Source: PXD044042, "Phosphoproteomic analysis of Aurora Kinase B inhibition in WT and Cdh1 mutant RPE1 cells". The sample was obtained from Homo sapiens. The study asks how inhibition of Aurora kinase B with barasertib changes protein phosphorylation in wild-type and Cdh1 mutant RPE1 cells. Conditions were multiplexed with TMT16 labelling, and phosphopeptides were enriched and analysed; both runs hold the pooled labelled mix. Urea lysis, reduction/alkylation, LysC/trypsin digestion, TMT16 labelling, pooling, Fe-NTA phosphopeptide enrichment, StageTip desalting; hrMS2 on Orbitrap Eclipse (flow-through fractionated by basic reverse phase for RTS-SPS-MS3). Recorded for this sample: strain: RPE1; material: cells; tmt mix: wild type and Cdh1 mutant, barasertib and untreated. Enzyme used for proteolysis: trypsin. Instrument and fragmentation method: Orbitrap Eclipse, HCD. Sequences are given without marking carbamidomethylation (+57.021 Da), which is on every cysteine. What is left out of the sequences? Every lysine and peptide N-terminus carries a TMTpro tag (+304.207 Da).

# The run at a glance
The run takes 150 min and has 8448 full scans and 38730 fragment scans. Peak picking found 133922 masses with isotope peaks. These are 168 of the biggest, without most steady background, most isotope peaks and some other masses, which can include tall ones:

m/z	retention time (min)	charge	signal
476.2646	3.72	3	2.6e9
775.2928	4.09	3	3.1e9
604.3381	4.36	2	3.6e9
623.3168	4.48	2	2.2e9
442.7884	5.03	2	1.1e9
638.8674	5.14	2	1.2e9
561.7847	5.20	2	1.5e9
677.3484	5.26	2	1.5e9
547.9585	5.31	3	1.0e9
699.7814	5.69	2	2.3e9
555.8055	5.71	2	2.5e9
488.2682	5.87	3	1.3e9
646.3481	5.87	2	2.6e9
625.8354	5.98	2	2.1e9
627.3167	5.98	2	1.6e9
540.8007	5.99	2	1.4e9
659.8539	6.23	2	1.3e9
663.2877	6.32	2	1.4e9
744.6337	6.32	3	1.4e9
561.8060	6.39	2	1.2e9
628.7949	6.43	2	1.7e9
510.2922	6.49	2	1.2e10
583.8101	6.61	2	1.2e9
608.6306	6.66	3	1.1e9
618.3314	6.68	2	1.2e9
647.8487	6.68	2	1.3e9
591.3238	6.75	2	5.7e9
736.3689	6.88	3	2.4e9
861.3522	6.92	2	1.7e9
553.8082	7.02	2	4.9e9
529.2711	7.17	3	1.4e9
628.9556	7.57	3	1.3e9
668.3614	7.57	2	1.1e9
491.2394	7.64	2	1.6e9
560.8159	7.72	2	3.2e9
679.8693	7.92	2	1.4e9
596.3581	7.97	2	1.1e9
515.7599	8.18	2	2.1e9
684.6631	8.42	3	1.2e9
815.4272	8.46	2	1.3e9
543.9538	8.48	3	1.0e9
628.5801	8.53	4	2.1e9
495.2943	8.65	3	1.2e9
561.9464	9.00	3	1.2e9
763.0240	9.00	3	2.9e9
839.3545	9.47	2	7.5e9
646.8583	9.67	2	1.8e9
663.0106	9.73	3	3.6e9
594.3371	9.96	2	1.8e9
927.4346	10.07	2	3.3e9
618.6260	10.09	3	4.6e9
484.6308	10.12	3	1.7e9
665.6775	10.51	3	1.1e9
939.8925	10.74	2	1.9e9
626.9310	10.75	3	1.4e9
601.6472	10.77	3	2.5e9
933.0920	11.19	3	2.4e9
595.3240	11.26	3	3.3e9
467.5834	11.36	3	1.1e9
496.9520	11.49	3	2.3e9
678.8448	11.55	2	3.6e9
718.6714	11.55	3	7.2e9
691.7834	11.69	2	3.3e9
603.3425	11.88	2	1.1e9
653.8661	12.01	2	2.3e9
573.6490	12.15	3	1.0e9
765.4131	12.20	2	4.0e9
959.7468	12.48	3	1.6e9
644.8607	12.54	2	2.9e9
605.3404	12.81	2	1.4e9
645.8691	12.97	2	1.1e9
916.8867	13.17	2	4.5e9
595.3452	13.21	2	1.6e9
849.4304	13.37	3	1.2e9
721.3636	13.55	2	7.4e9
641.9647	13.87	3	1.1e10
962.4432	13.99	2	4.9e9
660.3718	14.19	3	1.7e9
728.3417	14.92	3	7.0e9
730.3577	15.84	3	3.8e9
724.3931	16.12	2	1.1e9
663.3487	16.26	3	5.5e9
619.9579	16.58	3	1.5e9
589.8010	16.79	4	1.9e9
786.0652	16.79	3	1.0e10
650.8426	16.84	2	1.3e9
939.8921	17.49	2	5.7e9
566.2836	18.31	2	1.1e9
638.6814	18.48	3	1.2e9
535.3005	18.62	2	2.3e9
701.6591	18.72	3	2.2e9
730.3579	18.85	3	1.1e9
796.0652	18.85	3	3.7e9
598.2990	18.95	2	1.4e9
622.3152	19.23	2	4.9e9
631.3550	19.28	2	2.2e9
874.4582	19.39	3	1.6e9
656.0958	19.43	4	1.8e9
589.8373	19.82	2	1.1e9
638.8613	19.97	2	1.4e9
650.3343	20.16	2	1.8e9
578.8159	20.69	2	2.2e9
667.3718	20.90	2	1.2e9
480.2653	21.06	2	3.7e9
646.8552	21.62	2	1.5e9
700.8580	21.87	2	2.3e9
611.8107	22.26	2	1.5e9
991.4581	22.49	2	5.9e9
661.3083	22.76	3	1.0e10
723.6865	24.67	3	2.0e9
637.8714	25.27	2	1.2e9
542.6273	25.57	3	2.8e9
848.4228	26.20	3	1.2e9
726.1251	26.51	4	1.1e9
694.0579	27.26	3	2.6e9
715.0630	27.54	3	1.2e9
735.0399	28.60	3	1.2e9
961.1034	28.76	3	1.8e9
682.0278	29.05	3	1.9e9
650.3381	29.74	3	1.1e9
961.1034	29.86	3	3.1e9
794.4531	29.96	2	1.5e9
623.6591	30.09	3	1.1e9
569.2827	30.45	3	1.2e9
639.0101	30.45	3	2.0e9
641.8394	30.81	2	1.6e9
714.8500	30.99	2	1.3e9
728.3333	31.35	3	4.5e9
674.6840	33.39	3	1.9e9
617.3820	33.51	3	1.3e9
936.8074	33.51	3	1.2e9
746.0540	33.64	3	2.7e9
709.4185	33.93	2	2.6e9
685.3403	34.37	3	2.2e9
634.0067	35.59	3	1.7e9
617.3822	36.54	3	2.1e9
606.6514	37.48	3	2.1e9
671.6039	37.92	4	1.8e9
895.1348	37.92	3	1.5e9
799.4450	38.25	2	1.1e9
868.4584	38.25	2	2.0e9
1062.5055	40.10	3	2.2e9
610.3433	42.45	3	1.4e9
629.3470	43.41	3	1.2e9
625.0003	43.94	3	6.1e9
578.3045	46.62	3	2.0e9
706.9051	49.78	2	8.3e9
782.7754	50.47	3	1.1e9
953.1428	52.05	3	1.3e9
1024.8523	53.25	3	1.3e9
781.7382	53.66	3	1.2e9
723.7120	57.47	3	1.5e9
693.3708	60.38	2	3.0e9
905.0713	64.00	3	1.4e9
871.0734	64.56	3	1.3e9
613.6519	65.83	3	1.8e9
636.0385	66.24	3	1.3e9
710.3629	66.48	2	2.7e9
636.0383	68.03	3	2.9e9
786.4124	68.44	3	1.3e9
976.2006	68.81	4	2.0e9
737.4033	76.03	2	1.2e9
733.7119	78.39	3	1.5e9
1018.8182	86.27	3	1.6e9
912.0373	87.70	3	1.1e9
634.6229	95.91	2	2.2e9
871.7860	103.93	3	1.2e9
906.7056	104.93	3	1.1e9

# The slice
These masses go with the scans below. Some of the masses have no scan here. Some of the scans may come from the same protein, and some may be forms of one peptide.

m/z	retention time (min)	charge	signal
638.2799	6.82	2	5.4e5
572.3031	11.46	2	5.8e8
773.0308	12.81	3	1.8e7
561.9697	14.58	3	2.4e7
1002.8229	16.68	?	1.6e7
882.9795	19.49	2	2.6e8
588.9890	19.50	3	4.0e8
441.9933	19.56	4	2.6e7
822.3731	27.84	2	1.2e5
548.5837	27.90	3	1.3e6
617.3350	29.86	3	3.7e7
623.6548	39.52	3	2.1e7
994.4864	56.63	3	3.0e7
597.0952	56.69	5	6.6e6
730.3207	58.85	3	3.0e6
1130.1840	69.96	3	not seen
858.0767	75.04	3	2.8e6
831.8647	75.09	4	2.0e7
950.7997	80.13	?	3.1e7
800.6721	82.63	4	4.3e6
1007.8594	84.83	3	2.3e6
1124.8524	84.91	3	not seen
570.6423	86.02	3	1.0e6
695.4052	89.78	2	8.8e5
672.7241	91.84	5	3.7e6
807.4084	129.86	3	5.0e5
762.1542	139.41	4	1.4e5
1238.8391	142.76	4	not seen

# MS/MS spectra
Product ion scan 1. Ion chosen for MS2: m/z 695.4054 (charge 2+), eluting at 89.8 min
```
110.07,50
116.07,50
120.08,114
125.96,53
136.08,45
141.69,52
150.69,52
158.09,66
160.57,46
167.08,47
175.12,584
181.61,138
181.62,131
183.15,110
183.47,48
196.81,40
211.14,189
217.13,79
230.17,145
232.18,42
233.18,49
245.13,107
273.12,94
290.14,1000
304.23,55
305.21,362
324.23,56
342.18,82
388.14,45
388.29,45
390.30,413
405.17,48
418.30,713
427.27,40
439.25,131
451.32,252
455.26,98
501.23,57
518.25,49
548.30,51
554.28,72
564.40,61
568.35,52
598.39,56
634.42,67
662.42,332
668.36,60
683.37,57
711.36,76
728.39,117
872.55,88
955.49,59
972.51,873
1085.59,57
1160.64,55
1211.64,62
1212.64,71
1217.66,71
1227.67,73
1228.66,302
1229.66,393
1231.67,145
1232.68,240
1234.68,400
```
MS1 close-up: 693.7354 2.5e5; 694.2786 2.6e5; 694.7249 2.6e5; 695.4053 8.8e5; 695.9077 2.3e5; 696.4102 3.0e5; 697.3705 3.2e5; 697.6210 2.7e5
Fragment assignments:
ion	m/z
y1	175.12
y2	290.14
y3	405.17
y4	518.25
y6	728.39
y8	972.51
b1	418.30
b3	662.42
b5	872.55
y1-NH3	158.09
y2-NH3	273.12
y3-NH3	388.14
y4-NH3	501.23
y6-NH3	711.36
y8-NH3	955.49
a1	390.30
a3	634.42
int. PI-CO	183.15
int. PI	211.14
int. PF-CO	217.13
int. PF	245.13
int. PII	324.23
int. PFP	342.18
int. PIID	439.25
int. PFPI	455.26
int. PIIDD	554.28
int. PFPII	568.35
int. PFPIID	683.37
imm F	120.08
whole tag	305.21
Candidates:
- LPFPIIDDR, very strong, 99%

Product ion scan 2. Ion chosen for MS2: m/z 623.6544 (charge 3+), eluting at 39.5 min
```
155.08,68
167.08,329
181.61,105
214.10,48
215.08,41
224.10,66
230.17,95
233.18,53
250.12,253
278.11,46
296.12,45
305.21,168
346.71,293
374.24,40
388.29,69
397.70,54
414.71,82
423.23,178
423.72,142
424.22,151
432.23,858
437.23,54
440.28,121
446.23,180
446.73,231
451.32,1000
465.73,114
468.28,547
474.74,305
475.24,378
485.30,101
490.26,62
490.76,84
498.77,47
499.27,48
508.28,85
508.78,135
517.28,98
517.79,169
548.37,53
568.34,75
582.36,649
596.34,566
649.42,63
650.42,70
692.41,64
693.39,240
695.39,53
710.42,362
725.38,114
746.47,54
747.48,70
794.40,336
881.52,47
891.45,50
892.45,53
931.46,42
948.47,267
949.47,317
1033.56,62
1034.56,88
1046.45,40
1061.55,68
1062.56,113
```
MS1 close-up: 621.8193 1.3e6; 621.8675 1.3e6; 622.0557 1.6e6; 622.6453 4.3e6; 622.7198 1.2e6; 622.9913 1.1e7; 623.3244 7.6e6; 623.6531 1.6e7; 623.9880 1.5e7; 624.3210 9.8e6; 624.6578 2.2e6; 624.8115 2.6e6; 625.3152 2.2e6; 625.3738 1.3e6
Fragment assignments:
ion	m/z
y1	451.32
y2	582.36
y3	710.42
b1	468.28
b2	596.34
b3	725.38
b6	1046.45
y3-H2O	692.41
y3-NH3	693.39
b4-H3PO4	794.40
b5-H3PO4	891.45
b6-H3PO4	948.47
b7-H3PO4	1061.55
a1	440.28
a2	568.34
int. PG	155.08
whole tag	305.21
b5-H3PO4 M+1	892.45
b6-H3PO4 M+1	949.47
Candidates:
- YQES[Phospho]PGIQMK, very strong, 99%

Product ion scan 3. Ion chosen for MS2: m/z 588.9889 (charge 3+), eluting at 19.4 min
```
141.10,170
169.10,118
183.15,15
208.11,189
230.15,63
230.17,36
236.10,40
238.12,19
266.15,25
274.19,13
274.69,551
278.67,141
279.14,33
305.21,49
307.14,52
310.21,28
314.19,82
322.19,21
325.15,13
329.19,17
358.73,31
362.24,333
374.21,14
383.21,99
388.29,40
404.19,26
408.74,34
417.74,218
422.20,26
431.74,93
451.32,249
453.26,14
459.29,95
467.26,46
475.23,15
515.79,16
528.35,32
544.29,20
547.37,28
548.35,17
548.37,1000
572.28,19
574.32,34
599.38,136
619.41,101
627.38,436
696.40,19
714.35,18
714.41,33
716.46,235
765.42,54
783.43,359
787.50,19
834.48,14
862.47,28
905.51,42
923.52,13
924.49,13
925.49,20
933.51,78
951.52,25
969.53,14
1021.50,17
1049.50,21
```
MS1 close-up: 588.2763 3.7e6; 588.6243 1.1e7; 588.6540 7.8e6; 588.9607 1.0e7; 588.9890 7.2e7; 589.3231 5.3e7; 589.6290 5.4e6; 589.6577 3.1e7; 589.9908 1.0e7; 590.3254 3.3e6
Fragment assignments:
ion	m/z
y1	451.32
y2	548.37
y2++	274.69
y3	619.41
y3++	310.21
y4	716.46
y4++	358.73
y5	787.50
b1	362.24
b2	459.29
b4	627.38
b5	714.41
b8	1049.50
b5-H2O	696.40
b6-H3PO4	783.43
b8-H3PO4	951.52
a3	528.35
a4	599.38
a8	1021.50
int. PA-CO	141.10
int. PA	169.10
int. PPA	266.15
whole tag	305.21
Candidates:
- GPPASS[Phospho]PAPAPK, very strong, 99%

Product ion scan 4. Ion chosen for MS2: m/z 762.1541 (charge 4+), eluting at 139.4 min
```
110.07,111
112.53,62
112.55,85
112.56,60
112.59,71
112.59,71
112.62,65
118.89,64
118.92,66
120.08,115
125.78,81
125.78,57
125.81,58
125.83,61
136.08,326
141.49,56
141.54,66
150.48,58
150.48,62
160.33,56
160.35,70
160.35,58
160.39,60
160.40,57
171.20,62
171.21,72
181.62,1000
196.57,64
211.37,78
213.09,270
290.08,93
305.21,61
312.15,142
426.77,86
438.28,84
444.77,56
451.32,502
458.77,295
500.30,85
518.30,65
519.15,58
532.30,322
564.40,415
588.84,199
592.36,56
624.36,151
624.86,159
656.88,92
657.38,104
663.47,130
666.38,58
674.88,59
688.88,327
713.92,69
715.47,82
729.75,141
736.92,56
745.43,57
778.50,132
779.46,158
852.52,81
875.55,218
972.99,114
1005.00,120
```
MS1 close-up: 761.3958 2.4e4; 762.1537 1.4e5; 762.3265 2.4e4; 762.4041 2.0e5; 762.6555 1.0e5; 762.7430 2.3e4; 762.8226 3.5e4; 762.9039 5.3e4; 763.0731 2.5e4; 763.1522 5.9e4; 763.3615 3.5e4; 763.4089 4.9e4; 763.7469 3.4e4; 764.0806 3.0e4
Fragment assignments:
ion	m/z
y1	451.32
y2	564.40
y3	663.47
y4	778.50
y5	875.55
y5++	438.28
b3	666.38
b4	779.46
b5++	458.77
b6++	532.30
b7++	588.84
b8++	624.36
b9++	688.88
b10++	745.43
b4-CH4SO	715.47
b5-CH4SO	852.52
int. PD	213.09
int. CE	290.08
int. PDV	312.15
int. CEND	519.15
imm H	110.07
imm F	120.08
imm Y	136.08
whole tag	305.21
b8++ M+1	624.86
Candidates:
- M[Oxidation]TLLHFLAELCENDYPDVLK, very strong, 99%

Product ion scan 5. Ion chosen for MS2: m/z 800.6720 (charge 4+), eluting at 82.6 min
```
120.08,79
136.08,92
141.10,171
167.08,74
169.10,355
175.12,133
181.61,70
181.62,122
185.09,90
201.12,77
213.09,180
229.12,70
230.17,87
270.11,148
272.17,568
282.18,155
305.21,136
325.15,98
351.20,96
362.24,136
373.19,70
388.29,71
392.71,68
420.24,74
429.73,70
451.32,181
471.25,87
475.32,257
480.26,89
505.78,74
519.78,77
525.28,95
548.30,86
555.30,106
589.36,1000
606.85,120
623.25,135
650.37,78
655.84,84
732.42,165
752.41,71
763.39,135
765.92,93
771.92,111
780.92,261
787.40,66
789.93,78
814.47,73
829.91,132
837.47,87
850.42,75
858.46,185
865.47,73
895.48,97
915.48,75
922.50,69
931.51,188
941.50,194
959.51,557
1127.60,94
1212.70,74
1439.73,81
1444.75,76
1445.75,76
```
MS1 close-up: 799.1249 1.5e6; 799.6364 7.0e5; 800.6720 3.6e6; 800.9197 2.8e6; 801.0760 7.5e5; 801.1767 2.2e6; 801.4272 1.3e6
Fragment assignments:
ion	m/z
y1	175.12
y2	272.17
y5	623.25
y9++	655.84
y13++	829.91
b1	362.24
b2	475.32
b3	589.36
b6	858.46
b7	959.51
b9	1127.60
y5-H3PO4	525.28
y9-H3PO4	1212.70
y9-H3PO4++	606.85
y10-H3PO4++	650.37
y12-H3PO4++	752.41
y13-H3PO4++	780.92
y14-H3PO4++	837.47
y16-H3PO4++	931.51
b7-H2O	941.50
int. PA-CO	141.10
int. SP-H2O	167.08
int. PA	169.10
int. SP	185.09
int. LS	201.12
int. PD	213.09
int. PDG	270.11
int. PAL	282.18
imm F	120.08
whole tag	305.21
Candidates:
- GLNPDGTPALSTLGGFSPASKPSS[Phospho]PR, strong, 90%
- GLNPDGTPALSTLGGFSPASKPS[Phospho]SPR, very weak, 10%
Too few site-determining ions to place the modification firmly.

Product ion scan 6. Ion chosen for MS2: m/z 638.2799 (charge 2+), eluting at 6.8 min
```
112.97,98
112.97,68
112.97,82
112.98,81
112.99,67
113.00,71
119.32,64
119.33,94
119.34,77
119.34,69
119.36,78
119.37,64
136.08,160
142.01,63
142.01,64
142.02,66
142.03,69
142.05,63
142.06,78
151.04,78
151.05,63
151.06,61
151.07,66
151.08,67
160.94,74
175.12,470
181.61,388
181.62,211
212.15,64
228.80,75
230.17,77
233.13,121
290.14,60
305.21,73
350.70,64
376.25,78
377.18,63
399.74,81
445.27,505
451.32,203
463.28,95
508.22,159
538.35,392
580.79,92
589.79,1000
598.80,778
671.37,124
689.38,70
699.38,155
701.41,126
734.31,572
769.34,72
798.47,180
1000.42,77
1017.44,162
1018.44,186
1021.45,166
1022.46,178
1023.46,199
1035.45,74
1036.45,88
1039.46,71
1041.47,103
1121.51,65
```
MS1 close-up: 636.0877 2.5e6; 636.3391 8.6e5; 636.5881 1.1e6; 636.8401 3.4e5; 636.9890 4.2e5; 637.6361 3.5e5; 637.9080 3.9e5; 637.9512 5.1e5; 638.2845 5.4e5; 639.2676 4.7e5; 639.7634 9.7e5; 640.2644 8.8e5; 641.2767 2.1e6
Fragment assignments: no ion series assigned
Candidates: no reliable match

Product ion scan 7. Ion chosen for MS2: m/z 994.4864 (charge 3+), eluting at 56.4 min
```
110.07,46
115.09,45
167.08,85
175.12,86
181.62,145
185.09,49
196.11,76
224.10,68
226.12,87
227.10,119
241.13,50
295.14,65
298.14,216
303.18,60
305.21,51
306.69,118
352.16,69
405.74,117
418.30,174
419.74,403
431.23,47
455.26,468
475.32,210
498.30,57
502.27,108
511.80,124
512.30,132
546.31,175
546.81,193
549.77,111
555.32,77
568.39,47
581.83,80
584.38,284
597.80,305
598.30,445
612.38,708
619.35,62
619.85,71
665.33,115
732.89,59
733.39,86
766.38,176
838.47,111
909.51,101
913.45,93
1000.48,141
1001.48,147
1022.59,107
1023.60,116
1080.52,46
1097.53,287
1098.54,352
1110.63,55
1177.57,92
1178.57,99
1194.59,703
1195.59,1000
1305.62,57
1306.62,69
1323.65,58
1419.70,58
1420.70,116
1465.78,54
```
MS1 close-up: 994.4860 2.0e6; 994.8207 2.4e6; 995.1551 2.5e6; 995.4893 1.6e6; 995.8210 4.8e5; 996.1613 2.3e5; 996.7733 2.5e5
Fragment assignments:
ion	m/z
y1	175.12
y2	303.18
y3	431.23
y4	502.27
y5	665.33
y6	766.38
y7	913.45
y8	1000.48
y9	1097.53
y10	1194.59
y10++	597.80
y12	1419.70
b1	418.30
b2	475.32
b3	612.38
b3++	306.69
b5	838.47
b5++	419.74
b6	909.51
b6++	455.26
b7	1022.59
b7++	511.80
b8++	555.32
b10++	619.35
y10-NH3	1177.57
y11-NH3	1305.62
b8-H2O++	546.31
b9-H2O++	581.83
b13-H3PO4++	732.89
a3	584.38
int. PS-H2O	167.08
int. PS	185.09
int. PQ	226.12
int. PE	227.10
int. PEA	298.14
imm H	110.07
whole tag	305.21
b7++ M+1	512.30
b8-H2O++ M+1	546.81
y10++ M+1	598.30
b10++ M+1	619.85
b13-H3PO4++ M+1	733.39
y8 M+1	1001.48
b7 M+1	1023.60
y9 M+1	1098.54
y10-NH3 M+1	1178.57
y10 M+1	1195.59
y11-NH3 M+1	1306.62
Candidates:
- LGHPEALSAGTGS[Phospho]PQPPSFTYAQQR, weak, 50%
- LGHPEALS[Phospho]AGTGSPQPPSFTYAQQR, weak, 40%
- LGHPEALSAGT[Phospho]GSPQPPSFTYAQQR, very weak, 10%
Too few site-determining ions to place the modification firmly.

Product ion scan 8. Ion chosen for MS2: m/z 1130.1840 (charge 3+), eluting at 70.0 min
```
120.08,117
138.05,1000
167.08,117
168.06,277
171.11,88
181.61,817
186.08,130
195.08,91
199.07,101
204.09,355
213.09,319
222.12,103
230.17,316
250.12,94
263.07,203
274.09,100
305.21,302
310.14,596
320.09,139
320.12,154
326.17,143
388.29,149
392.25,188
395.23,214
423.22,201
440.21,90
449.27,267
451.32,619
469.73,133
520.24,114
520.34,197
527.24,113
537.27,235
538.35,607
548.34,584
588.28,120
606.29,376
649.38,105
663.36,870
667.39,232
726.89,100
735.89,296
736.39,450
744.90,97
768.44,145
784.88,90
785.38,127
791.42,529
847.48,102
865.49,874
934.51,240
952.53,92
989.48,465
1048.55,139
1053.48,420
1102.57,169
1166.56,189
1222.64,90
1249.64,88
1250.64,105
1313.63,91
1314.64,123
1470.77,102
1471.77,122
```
Fragment assignments:
ion	m/z
y1	451.32
y2	538.35
y3	667.39
y4	768.44
y5	865.49
y11++	784.88
b1	392.25
b2	449.27
b3	548.34
b4	663.36
b5	791.42
b7	1053.48
b8	1166.56
b9	1313.63
y3-H2O	649.38
y5-H2O	847.48
y6-H3PO4	934.51
y7-H3PO4	1048.55
y11-H3PO4	1470.77
y11-H3PO4++	735.89
b7-CH4SO	989.48
b8-CH4SO	1102.57
b9-CH4SO	1249.64
a3	520.34
int. PD	213.09
int. M[Oxidation]D	263.07
int. PPD	310.14
int. GDM[Oxidation]	320.09
int. FGD	320.12
int. PDL	326.17
int. PPDL	423.22
int. PDLN	440.21
int. PPDLN	537.27
imm F	120.08
whole tag	305.21
y11-H3PO4++ M+1	736.39
y11++ M+1	785.38
b9-CH4SO M+1	1250.64
b9 M+1	1314.64
y11-H3PO4 M+1	1471.77
Candidates:
- SGVDQM[Oxidation]DLFGDM[Oxidation]STPPDLNS[Phospho]PTESK, very strong, 99%

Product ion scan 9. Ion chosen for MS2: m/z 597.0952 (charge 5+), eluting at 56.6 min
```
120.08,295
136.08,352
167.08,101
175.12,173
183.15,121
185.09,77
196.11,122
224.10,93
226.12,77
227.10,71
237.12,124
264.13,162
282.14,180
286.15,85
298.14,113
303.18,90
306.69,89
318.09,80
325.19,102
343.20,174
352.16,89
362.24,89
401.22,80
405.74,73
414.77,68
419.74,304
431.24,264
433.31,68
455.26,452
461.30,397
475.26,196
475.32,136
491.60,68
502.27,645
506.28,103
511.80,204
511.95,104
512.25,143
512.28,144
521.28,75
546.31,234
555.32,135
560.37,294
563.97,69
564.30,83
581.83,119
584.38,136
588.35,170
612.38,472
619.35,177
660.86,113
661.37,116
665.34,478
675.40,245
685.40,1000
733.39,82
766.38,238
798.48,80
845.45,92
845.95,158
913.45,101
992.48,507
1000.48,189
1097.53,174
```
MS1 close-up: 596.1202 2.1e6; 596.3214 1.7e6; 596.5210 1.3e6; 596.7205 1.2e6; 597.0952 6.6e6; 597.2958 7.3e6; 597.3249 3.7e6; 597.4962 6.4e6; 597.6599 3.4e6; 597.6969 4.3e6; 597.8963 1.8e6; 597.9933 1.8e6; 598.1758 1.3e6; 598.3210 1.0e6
Fragment assignments:
ion	m/z
y1	175.12
y2	303.18
y3	431.24
y4	502.27
y5	665.34
y6	766.38
y7	913.45
y8	1000.48
y9	1097.53
b2	475.32
b3	612.38
b3++	306.69
b5++	419.74
b6++	455.26
b7++	511.80
b8++	555.32
b10++	619.35
y2-NH3	286.15
b8-H2O++	546.31
b9-H2O++	581.83
b11-H2O++	660.86
b15-H3PO4++	845.45
a3	584.38
int. PS-H2O	167.08
int. PS	185.09
int. PQ	226.12
int. PE	227.10
int. PPS-H2O	264.13
int. PPS	282.14
int. PEA	298.14
imm F	120.08
imm Y	136.08
b11-H2O++ M+1	661.37
b15-H3PO4++ M+1	845.95
Candidates:
- LGHPEALSAGTGS[Phospho]PQPPSFTYAQQR, weak, 40%
- LGHPEALS[Phospho]AGTGSPQPPSFTYAQQR, very weak, 30%
- LGHPEALSAGT[Phospho]GSPQPPSFTYAQQR, very weak, 30%
Too few site-determining ions to place the modification firmly.

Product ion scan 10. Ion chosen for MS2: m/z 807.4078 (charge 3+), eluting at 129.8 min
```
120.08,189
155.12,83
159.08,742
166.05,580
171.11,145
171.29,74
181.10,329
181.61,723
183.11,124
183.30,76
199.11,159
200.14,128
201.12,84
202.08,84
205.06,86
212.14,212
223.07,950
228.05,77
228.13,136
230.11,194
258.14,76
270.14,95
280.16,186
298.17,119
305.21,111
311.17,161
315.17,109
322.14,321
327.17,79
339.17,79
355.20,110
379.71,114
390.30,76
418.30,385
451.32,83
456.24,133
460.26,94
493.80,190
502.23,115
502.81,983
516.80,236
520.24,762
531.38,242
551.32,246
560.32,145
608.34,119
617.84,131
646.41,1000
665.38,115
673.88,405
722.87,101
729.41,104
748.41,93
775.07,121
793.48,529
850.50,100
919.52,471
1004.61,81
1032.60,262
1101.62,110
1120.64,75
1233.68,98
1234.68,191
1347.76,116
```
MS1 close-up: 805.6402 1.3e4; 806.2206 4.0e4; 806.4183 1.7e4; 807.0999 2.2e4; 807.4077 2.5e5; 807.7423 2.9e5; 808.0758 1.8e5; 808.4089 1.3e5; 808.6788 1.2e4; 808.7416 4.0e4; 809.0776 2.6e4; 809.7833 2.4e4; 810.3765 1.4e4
Fragment assignments:
ion	m/z
b6	919.52
b7	1032.60
b9	1234.68
b8-H2O	1101.62
a7	1004.61
whole tag	305.21
Candidates:
- MAGLELLSDQGY[Phospho]RVDGRR, very weak, 35%

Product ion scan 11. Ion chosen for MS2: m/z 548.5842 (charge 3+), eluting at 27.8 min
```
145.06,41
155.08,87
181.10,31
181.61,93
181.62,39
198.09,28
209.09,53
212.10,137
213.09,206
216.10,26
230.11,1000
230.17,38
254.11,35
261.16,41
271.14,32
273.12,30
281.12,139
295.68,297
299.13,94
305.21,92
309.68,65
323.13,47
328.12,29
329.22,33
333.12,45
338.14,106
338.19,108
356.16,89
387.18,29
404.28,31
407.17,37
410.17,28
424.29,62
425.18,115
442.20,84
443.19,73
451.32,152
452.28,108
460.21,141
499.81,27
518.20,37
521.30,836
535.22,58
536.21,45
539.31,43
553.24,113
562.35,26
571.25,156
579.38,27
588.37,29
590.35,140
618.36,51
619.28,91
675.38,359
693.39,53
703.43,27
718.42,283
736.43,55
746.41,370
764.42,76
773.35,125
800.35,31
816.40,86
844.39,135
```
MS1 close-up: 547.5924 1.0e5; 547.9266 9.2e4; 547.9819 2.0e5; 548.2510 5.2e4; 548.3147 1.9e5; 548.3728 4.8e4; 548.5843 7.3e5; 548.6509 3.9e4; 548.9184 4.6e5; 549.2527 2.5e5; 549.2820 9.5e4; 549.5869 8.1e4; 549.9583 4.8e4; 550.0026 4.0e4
Fragment assignments:
ion	m/z
y2	230.11
y9	800.35
b1	452.28
b2	619.28
b4	773.35
b5	844.39
y2-H2O	212.10
y2-NH3	213.09
y6-H2O	571.25
b2-H3PO4	521.30
b3-H3PO4	618.36
b4-H3PO4	675.38
b5-H3PO4	746.41
a1	424.29
a5	816.40
int. GS	145.06
int. PG	155.08
int. SQ-H2O	198.09
int. SQ	216.10
int. GSQ	273.12
int. PGGS	299.13
int. PGGSG	356.16
int. PGGSGS	443.19
whole tag	305.21
Candidates:
- FS[Phospho]PGAPGGSGSQPN, strong, 90%

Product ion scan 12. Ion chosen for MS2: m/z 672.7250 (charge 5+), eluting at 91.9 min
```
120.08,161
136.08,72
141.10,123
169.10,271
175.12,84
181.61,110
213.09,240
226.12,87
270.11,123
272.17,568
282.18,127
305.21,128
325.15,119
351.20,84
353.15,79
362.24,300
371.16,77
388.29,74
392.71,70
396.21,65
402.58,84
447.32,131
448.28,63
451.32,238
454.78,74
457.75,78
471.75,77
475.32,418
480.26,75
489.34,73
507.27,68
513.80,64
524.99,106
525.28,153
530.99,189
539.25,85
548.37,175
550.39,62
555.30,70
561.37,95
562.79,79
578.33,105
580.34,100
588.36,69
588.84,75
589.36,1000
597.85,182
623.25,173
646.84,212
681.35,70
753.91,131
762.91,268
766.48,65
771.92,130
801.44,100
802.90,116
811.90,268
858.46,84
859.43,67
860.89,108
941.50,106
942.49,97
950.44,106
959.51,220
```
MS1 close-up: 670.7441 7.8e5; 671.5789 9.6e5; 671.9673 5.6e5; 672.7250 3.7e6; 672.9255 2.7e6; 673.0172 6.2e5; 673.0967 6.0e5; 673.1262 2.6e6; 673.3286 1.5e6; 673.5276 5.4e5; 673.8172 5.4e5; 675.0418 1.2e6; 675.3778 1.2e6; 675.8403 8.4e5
Relative to scan 5, this peptide measures about 159.93 Da heavier. Recurring here: scan 5's b1, b2, b3, b6, b7, y1, y2 and y5.
Fragment assignments:
ion	m/z
y1	175.12
y2	272.17
y5	623.25
b1	362.24
b2	475.32
b3	589.36
b5	801.44
b6	858.46
b7	959.51
y5-H3PO4	525.28
y7-H3PO4++	562.79
y9-H3PO4++	646.84
y13-H3PO4++	860.89
b7-H2O	941.50
b7-NH3	942.49
a2	447.32
a3	561.37
int. PA-CO	141.10
int. PA	169.10
int. PD	213.09
int. PDG	270.11
int. PAL	282.18
int. PDGT	371.16
int. PDGTPA	539.25
imm F	120.08
whole tag	305.21
Candidates:
- GLNPDGTPALSTLGGFS[Phospho]PAS[Phospho]KPSS[Phospho]PR, moderate, 80%
- GLNPDGTPALSTLGGFS[Phospho]PAS[Phospho]KPS[Phospho]SPR, very weak, 10%
Too few site-determining ions to place the modification firmly.

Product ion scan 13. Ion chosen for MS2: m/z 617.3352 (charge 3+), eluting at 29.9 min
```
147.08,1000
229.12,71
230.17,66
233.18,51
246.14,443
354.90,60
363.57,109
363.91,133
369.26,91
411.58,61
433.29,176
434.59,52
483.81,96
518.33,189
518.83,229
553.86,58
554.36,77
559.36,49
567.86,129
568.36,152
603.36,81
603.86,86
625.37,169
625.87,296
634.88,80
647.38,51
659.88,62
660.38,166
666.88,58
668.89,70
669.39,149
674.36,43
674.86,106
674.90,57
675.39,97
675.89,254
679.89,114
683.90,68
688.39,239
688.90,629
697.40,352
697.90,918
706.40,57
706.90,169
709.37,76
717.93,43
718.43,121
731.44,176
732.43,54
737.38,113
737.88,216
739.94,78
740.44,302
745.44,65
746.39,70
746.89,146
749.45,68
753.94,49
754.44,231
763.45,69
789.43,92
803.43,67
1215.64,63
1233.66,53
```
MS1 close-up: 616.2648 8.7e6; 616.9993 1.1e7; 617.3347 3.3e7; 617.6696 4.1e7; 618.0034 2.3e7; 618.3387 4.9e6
Fragment assignments: no ion series assigned
Candidates: no confident match

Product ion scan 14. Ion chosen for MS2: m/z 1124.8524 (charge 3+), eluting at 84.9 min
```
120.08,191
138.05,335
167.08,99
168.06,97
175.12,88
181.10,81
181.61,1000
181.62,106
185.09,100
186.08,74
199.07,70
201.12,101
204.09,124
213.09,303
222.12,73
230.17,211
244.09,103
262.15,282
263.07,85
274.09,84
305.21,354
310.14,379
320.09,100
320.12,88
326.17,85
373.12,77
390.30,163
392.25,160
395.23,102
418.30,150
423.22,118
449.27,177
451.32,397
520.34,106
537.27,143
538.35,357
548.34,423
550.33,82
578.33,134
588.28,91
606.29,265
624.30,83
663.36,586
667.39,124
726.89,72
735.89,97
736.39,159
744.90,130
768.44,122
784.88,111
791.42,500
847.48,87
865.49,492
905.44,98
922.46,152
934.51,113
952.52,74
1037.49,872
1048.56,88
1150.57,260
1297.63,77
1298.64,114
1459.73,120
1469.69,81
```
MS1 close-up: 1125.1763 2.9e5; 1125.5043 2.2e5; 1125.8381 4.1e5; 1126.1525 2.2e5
Relative to scan 8, the neutral mass is about 15.99 Da lighter. Recurring here: that scan's b4, b5, y1, y2, y3, y4, y5 and y11++. Shifted by that mass: that scan's b7 to 1037.49, b8 to 1150.57, b9 to 1297.63.
Fragment assignments:
ion	m/z
y1	451.32
y2	538.35
y3	667.39
y4	768.44
y5	865.49
y11++	784.88
b1	392.25
b2	449.27
b3	548.34
b4	663.36
b5	791.42
b6	922.46
b7	1037.49
b8	1150.57
b9	1297.63
b11	1469.69
y5-H2O	847.48
y6-H3PO4	934.51
y7-H3PO4	1048.56
y11-H3PO4++	735.89
b6-NH3	905.44
a3	520.34
int. PD-CO	185.09
int. PD	213.09
int. DQ	244.09
int. DM[Oxidation]	263.07
int. PPD	310.14
int. GDM[Oxidation]	320.09
int. FGD	320.12
int. PDL	326.17
int. PPDL	423.22
int. PPDLN	537.27
imm F	120.08
whole tag	305.21
y11-H3PO4++ M+1	736.39
b9 M+1	1298.64
Candidates:
- SGVDQMDLFGDM[Oxidation]STPPDLNS[Phospho]PTESK, strong, 90%
- SGVDQMDLFGDM[Oxidation]ST[Phospho]PPDLNSPTESK, very weak, 5%
Too few site-determining ions to place the modification firmly.

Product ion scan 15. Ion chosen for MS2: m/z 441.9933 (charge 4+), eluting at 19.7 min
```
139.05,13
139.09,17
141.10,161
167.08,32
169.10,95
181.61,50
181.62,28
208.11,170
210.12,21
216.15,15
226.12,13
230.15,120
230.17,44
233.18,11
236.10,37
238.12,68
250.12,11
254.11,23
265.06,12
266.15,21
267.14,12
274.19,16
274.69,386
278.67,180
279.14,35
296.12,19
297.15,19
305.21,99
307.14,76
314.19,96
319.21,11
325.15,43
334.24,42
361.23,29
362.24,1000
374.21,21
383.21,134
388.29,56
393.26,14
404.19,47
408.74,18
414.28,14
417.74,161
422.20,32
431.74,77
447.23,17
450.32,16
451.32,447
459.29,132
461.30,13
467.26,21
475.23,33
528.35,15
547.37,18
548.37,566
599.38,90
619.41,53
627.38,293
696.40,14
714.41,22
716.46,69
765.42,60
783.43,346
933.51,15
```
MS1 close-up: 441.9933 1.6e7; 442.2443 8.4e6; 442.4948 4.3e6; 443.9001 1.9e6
The same neutral mass as scan 3, at another charge and at about the same time. Recurring here: that scan's b2, b4, b5, y1, y2, y2++, y3 and y4.
Fragment assignments:
ion	m/z
y1	451.32
y2	548.37
y2++	274.69
y3	619.41
y4	716.46
b1	362.24
b2	459.29
b4	627.38
b5	714.41
b5-H2O	696.40
b6-H3PO4	783.43
a1	334.24
a3	528.35
a4	599.38
int. PA-CO	141.10
int. PA	169.10
int. S[Phospho]P	265.06
int. PPA	266.15
whole tag	305.21
Candidates:
- GPPASS[Phospho]PAPAPK, very strong, 98%

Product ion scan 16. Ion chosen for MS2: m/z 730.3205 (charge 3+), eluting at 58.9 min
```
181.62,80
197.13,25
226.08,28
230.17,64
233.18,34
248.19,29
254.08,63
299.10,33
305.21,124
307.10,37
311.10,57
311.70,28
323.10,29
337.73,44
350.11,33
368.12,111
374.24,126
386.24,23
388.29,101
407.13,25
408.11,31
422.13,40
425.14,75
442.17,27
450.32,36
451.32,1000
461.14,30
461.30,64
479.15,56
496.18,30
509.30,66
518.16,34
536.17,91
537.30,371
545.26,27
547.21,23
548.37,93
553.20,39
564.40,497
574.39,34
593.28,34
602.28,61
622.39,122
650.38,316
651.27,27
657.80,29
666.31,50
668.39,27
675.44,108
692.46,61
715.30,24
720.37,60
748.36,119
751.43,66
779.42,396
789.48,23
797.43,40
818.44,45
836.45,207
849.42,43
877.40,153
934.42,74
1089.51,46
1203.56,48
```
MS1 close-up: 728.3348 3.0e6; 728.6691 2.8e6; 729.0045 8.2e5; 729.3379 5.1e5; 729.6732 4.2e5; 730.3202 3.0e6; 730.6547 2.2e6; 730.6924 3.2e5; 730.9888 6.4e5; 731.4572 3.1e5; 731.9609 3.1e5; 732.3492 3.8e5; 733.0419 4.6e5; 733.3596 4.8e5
Fragment assignments:
ion	m/z
y1	451.32
y2	564.40
y3	692.46
b3	748.36
b4	877.40
b5	934.42
y3-NH3	675.44
y4-NH3	789.48
b2-H3PO4	537.30
b3-H3PO4	650.38
b4-H3PO4	779.42
b5-H3PO4	836.45
a3	720.37
whole tag	305.21
Candidates:
- S[Phospho]YLEGS[Phospho]S[Phospho]DNQLK, very strong, 99%

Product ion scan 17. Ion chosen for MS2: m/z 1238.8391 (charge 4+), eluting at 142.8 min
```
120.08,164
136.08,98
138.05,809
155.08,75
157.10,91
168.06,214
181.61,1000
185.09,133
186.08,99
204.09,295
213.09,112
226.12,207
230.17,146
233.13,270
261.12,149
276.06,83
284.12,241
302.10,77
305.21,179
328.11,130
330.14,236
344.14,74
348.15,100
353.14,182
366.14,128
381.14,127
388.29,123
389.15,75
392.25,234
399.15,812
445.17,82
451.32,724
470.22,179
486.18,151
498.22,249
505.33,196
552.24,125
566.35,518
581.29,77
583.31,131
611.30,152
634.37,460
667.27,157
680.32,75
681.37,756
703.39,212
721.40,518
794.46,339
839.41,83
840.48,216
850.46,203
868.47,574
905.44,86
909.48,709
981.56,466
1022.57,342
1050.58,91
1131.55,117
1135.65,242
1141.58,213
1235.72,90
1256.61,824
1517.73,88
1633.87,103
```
Fragment assignments:
ion	m/z
y1	451.32
y2	566.35
y3	681.37
y4	794.46
y5	909.48
y6	1022.57
y7	1135.65
b1	392.25
b2	505.33
b3	634.37
b4	721.40
b5	868.47
b6	981.56
b7	1141.58
b8	1256.61
b4-H2O	703.39
b5-H2O	850.46
a5	840.48
int. GP	155.08
int. PS-CO	157.10
int. PS	185.09
int. DP	213.09
int. PQ	226.12
int. PY-CO	233.13
int. PY	261.12
int. CD	276.06
int. PGE	284.12
int. GED	302.10
int. PDD	328.11
int. PYS-H2O	330.14
int. EDV	344.14
int. PYS	348.15
int. LCD	389.15
int. PGED	399.15
int. PGEDV	498.22
int. PQGGPD	552.24
int. PGEDVL	611.30
imm F	120.08
imm Y	136.08
whole tag	305.21
Candidates:
- SLESFLCDPYSAES[Phospho]PSPQGGPDDVSLLSPGEDVLIDIDDK, very weak, 30%
- SLESFLCDPYSAESPS[Phospho]PQGGPDDVSLLSPGEDVLIDIDDK, very weak, 25%
- SLESFLCDPYSAESPSPQGGPDDVSLLS[Phospho]PGEDVLIDIDDK, very weak, 20%
- SLESFLCDPYS[Phospho]AESPSPQGGPDDVSLLSPGEDVLIDIDDK, very weak, 5%
Too few site-determining ions to place the modification firmly.

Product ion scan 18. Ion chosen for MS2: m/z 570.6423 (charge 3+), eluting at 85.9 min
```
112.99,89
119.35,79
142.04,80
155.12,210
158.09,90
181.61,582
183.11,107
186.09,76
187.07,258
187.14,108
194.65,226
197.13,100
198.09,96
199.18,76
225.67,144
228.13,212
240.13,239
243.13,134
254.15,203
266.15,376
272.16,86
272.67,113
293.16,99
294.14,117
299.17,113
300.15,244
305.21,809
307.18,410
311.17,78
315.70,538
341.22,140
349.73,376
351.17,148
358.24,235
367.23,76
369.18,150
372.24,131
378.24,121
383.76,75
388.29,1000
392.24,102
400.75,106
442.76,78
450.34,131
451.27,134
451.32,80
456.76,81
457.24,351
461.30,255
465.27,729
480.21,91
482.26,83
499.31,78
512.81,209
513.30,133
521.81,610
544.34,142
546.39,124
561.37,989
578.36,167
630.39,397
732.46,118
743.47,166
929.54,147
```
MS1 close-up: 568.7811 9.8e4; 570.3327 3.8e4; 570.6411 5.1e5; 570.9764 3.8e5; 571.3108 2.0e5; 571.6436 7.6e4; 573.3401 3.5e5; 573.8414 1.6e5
Fragment assignments: no ion series assigned
Candidates: no peptide assigned

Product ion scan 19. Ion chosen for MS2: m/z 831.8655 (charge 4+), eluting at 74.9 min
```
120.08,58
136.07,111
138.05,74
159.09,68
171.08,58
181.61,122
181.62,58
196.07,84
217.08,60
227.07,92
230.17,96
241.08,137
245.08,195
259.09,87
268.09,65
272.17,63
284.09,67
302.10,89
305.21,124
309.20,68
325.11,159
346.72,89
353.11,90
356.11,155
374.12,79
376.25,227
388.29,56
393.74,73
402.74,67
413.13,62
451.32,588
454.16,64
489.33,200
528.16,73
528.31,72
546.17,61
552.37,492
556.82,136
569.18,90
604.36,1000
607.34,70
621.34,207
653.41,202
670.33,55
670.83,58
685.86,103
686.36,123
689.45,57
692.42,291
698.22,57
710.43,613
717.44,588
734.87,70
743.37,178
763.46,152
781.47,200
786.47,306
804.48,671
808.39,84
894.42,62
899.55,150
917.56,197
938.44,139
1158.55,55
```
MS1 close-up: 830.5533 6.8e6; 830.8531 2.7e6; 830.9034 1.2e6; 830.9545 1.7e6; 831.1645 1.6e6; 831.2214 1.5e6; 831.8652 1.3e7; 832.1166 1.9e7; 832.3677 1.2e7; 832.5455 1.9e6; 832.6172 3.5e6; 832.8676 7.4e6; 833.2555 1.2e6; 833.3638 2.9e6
Fragment assignments:
ion	m/z
y1	451.32
y2	552.37
y3	653.41
y4	710.43
y5	781.47
b1	376.25
b2	489.33
b3	604.36
b4	717.44
b5	804.48
b6	917.56
y4-H2O	692.42
y4-H2O++	346.72
y5-H2O	763.46
b5-H2O	786.47
b6-H2O	899.55
a4	689.45
int. ED-CO	217.08
int. ED-H2O	227.07
int. EE-H2O	241.08
int. ED	245.08
int. EE	259.09
int. DEG-H2O	284.09
int. DEG	302.10
int. EED-H2O	356.11
int. EED	374.12
whole tag	305.21
Candidates:
- ALDISLS[Phospho]S[Phospho]GEEDEGDEEDSTAGTTK, moderate, 75%
- ALDISLSS[Phospho]GEEDEGDEEDS[Phospho]TAGTTK, very weak, 5%
Too few site-determining ions to place the modification firmly.

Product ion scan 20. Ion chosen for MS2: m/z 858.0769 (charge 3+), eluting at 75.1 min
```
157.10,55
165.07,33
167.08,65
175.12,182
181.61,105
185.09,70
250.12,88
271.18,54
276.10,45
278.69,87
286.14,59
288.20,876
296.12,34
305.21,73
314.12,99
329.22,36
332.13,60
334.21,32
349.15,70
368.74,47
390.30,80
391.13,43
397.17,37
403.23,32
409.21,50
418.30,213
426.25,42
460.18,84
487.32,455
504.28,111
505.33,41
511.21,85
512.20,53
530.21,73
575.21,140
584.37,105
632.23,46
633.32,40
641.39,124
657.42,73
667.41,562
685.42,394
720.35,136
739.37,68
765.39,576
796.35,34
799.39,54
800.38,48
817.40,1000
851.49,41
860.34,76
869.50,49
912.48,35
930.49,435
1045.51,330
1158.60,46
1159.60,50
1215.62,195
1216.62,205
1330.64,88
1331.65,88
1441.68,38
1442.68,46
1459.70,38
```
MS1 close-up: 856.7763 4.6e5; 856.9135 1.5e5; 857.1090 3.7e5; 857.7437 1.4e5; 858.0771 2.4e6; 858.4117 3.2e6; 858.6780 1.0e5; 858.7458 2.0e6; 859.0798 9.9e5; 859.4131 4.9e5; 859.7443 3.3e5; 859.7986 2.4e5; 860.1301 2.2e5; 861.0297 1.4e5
Fragment assignments:
ion	m/z
y1	175.12
y2	288.20
y3	403.23
y4	504.28
y5	633.32
y6	720.35
y7	817.40
y7++	409.21
y8	930.49
y9	1045.51
y10	1158.60
y11	1215.62
y12	1330.64
b1	418.30
y2-NH3	271.18
y7-H2O	799.39
y7-NH3	800.38
y8-H2O	912.48
y13-NH3	1441.68
b2-H3PO4	487.32
b3-H3PO4	584.37
b4-H3PO4	685.42
b4-H2O	765.39
b6-H3PO4	869.50
a1	390.30
int. PS-CO	157.10
int. PS-H2O	167.08
int. PS	185.09
int. M[Oxidation]Q	276.10
int. TPS	286.14
int. PSM[Oxidation]-H2O	314.12
int. PSM[Oxidation]	332.13
int. M[Oxidation]QD	391.13
int. PSM[Oxidation]Q	460.18
int. PSETD	530.21
int. PSM[Oxidation]QD	575.21
int. PSM[Oxidation]QDG	632.23
whole tag	305.21
y10 M+1	1159.60
y11 M+1	1216.62
y12 M+1	1331.65
y13-NH3 M+1	1442.68
Candidates:
- LS[Phospho]PTPSM[Oxidation]QDGLDLPSETDLR, moderate, 75%
- LSPT[Phospho]PSM[Oxidation]QDGLDLPSETDLR, very weak, 20%
Too few site-determining ions to place the modification firmly.

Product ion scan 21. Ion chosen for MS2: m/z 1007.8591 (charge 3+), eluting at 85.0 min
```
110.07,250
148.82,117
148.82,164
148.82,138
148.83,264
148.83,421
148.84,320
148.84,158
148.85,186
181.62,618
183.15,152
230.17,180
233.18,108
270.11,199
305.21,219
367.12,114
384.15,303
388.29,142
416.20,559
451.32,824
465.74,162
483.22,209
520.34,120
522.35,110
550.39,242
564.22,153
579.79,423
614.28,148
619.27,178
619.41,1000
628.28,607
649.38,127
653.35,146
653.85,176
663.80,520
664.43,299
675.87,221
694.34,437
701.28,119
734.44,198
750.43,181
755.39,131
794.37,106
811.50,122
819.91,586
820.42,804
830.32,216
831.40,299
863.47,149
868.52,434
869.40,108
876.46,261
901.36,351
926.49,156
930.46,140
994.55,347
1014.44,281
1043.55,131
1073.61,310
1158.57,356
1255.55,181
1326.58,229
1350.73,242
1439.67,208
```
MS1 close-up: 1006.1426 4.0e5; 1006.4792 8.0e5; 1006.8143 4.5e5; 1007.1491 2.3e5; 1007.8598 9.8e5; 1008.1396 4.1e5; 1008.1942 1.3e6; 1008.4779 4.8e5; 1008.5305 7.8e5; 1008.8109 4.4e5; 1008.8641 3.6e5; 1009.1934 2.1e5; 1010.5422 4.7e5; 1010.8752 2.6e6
Fragment assignments:
ion	m/z
y1	451.32
y2	522.35
y3	619.41
y4	734.44
y5	863.47
y7	1073.61
b7-H3PO4++	653.35
b9-H3PO4++	755.39
b10-H3PO4++	819.91
b11-H3PO4++	876.46
whole tag	305.21
b7-H3PO4++ M+1	653.85
b10-H3PO4++ M+1	820.42
Candidates:
- GPKS[Phospho]DDDGFEIVPIEDPAK, very strong, 99%

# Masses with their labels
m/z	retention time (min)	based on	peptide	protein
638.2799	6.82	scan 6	unknown	-
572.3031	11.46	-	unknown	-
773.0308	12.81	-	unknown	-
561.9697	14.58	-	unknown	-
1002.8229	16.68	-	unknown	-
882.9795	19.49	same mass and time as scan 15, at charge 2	GPPASS[Phospho]PAPAPK	ZYX
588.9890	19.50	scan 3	GPPASS[Phospho]PAPAPK	ZYX
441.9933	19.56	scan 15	GPPASS[Phospho]PAPAPK	ZYX
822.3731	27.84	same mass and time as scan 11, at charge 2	FS[Phospho]PGAPGGSGSQPN	ZYX
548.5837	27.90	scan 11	FS[Phospho]PGAPGGSGSQPN	ZYX
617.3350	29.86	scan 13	unknown	-
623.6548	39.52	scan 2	YQES[Phospho]PGIQMK	DDX20
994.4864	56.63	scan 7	LGHPEALSAGTGS[Phospho]PQPPSFTYAQQR (site uncertain)	ZYX
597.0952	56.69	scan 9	LGHPEALSAGTGS[Phospho]PQPPSFTYAQQR (site uncertain)	ZYX
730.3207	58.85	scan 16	S[Phospho]YLEGS[Phospho]S[Phospho]DNQLK	DDX20
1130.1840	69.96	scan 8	SGVDQM[Oxidation]DLFGDM[Oxidation]STPPDLNS[Phospho]PTESK	DAB2
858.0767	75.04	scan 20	LS[Phospho]PTPSM[Oxidation]QDGLDLPSETDLR (site uncertain)	CCNL1
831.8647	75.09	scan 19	ALDISLS[Phospho]S[Phospho]GEEDEGDEEDSTAGTTK (uncertain)	FTSJ3, if the peptide is right
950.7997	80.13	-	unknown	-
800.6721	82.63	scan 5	GLNPDGTPALSTLGGFSPASKPSS[Phospho]PR (site uncertain)	CCNL1
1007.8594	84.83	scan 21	GPKS[Phospho]DDDGFEIVPIEDPAK	FTSJ3
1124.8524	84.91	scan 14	SGVDQMDLFGDM[Oxidation]STPPDLNS[Phospho]PTESK (site uncertain)	DAB2
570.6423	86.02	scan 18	unknown	-
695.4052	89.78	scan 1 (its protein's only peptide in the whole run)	LPFPIIDDR	PRDX6 (rests on one peptide)
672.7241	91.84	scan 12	GLNPDGTPALSTLGGFS[Phospho]PAS[Phospho]KPSS[Phospho]PR (site uncertain)	CCNL1
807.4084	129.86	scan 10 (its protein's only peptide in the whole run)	MAGLELLSDQGY[Phospho]RVDGRR (only a guess)	EXOSC4, if the peptide is right (rests on one peptide)
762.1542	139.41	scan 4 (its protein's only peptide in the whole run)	M[Oxidation]TLLHFLAELCENDYPDVLK	DIAPH1 (rests on one peptide)
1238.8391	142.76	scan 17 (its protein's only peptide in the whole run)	SLESFLCDPYSAES[Phospho]PSPQGGPDDVSLLSPGEDVLIDIDDK (site uncertain)	DYSF (rests on one peptide)

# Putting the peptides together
- Scans 2 and 16: 2 peptides of Probable ATP-dependent RNA helicase DDX20 (DDX20, Q9UHI6). These scans cover residues 672-683 and 711-720 of its 824 residues.
- Scans 3, 7, 9, 11 and 15: 3 peptides of Zyxin (ZYX, Q15942). These scans cover residues 254-265, 280-293 and 296-320 of its 572 residues.
- Scans 5, 12 and 20: 2 peptides of Cyclin-L1 (CCNL1, Q9UK58). These scans cover residues 64-83 and 319-344 of its 526 residues.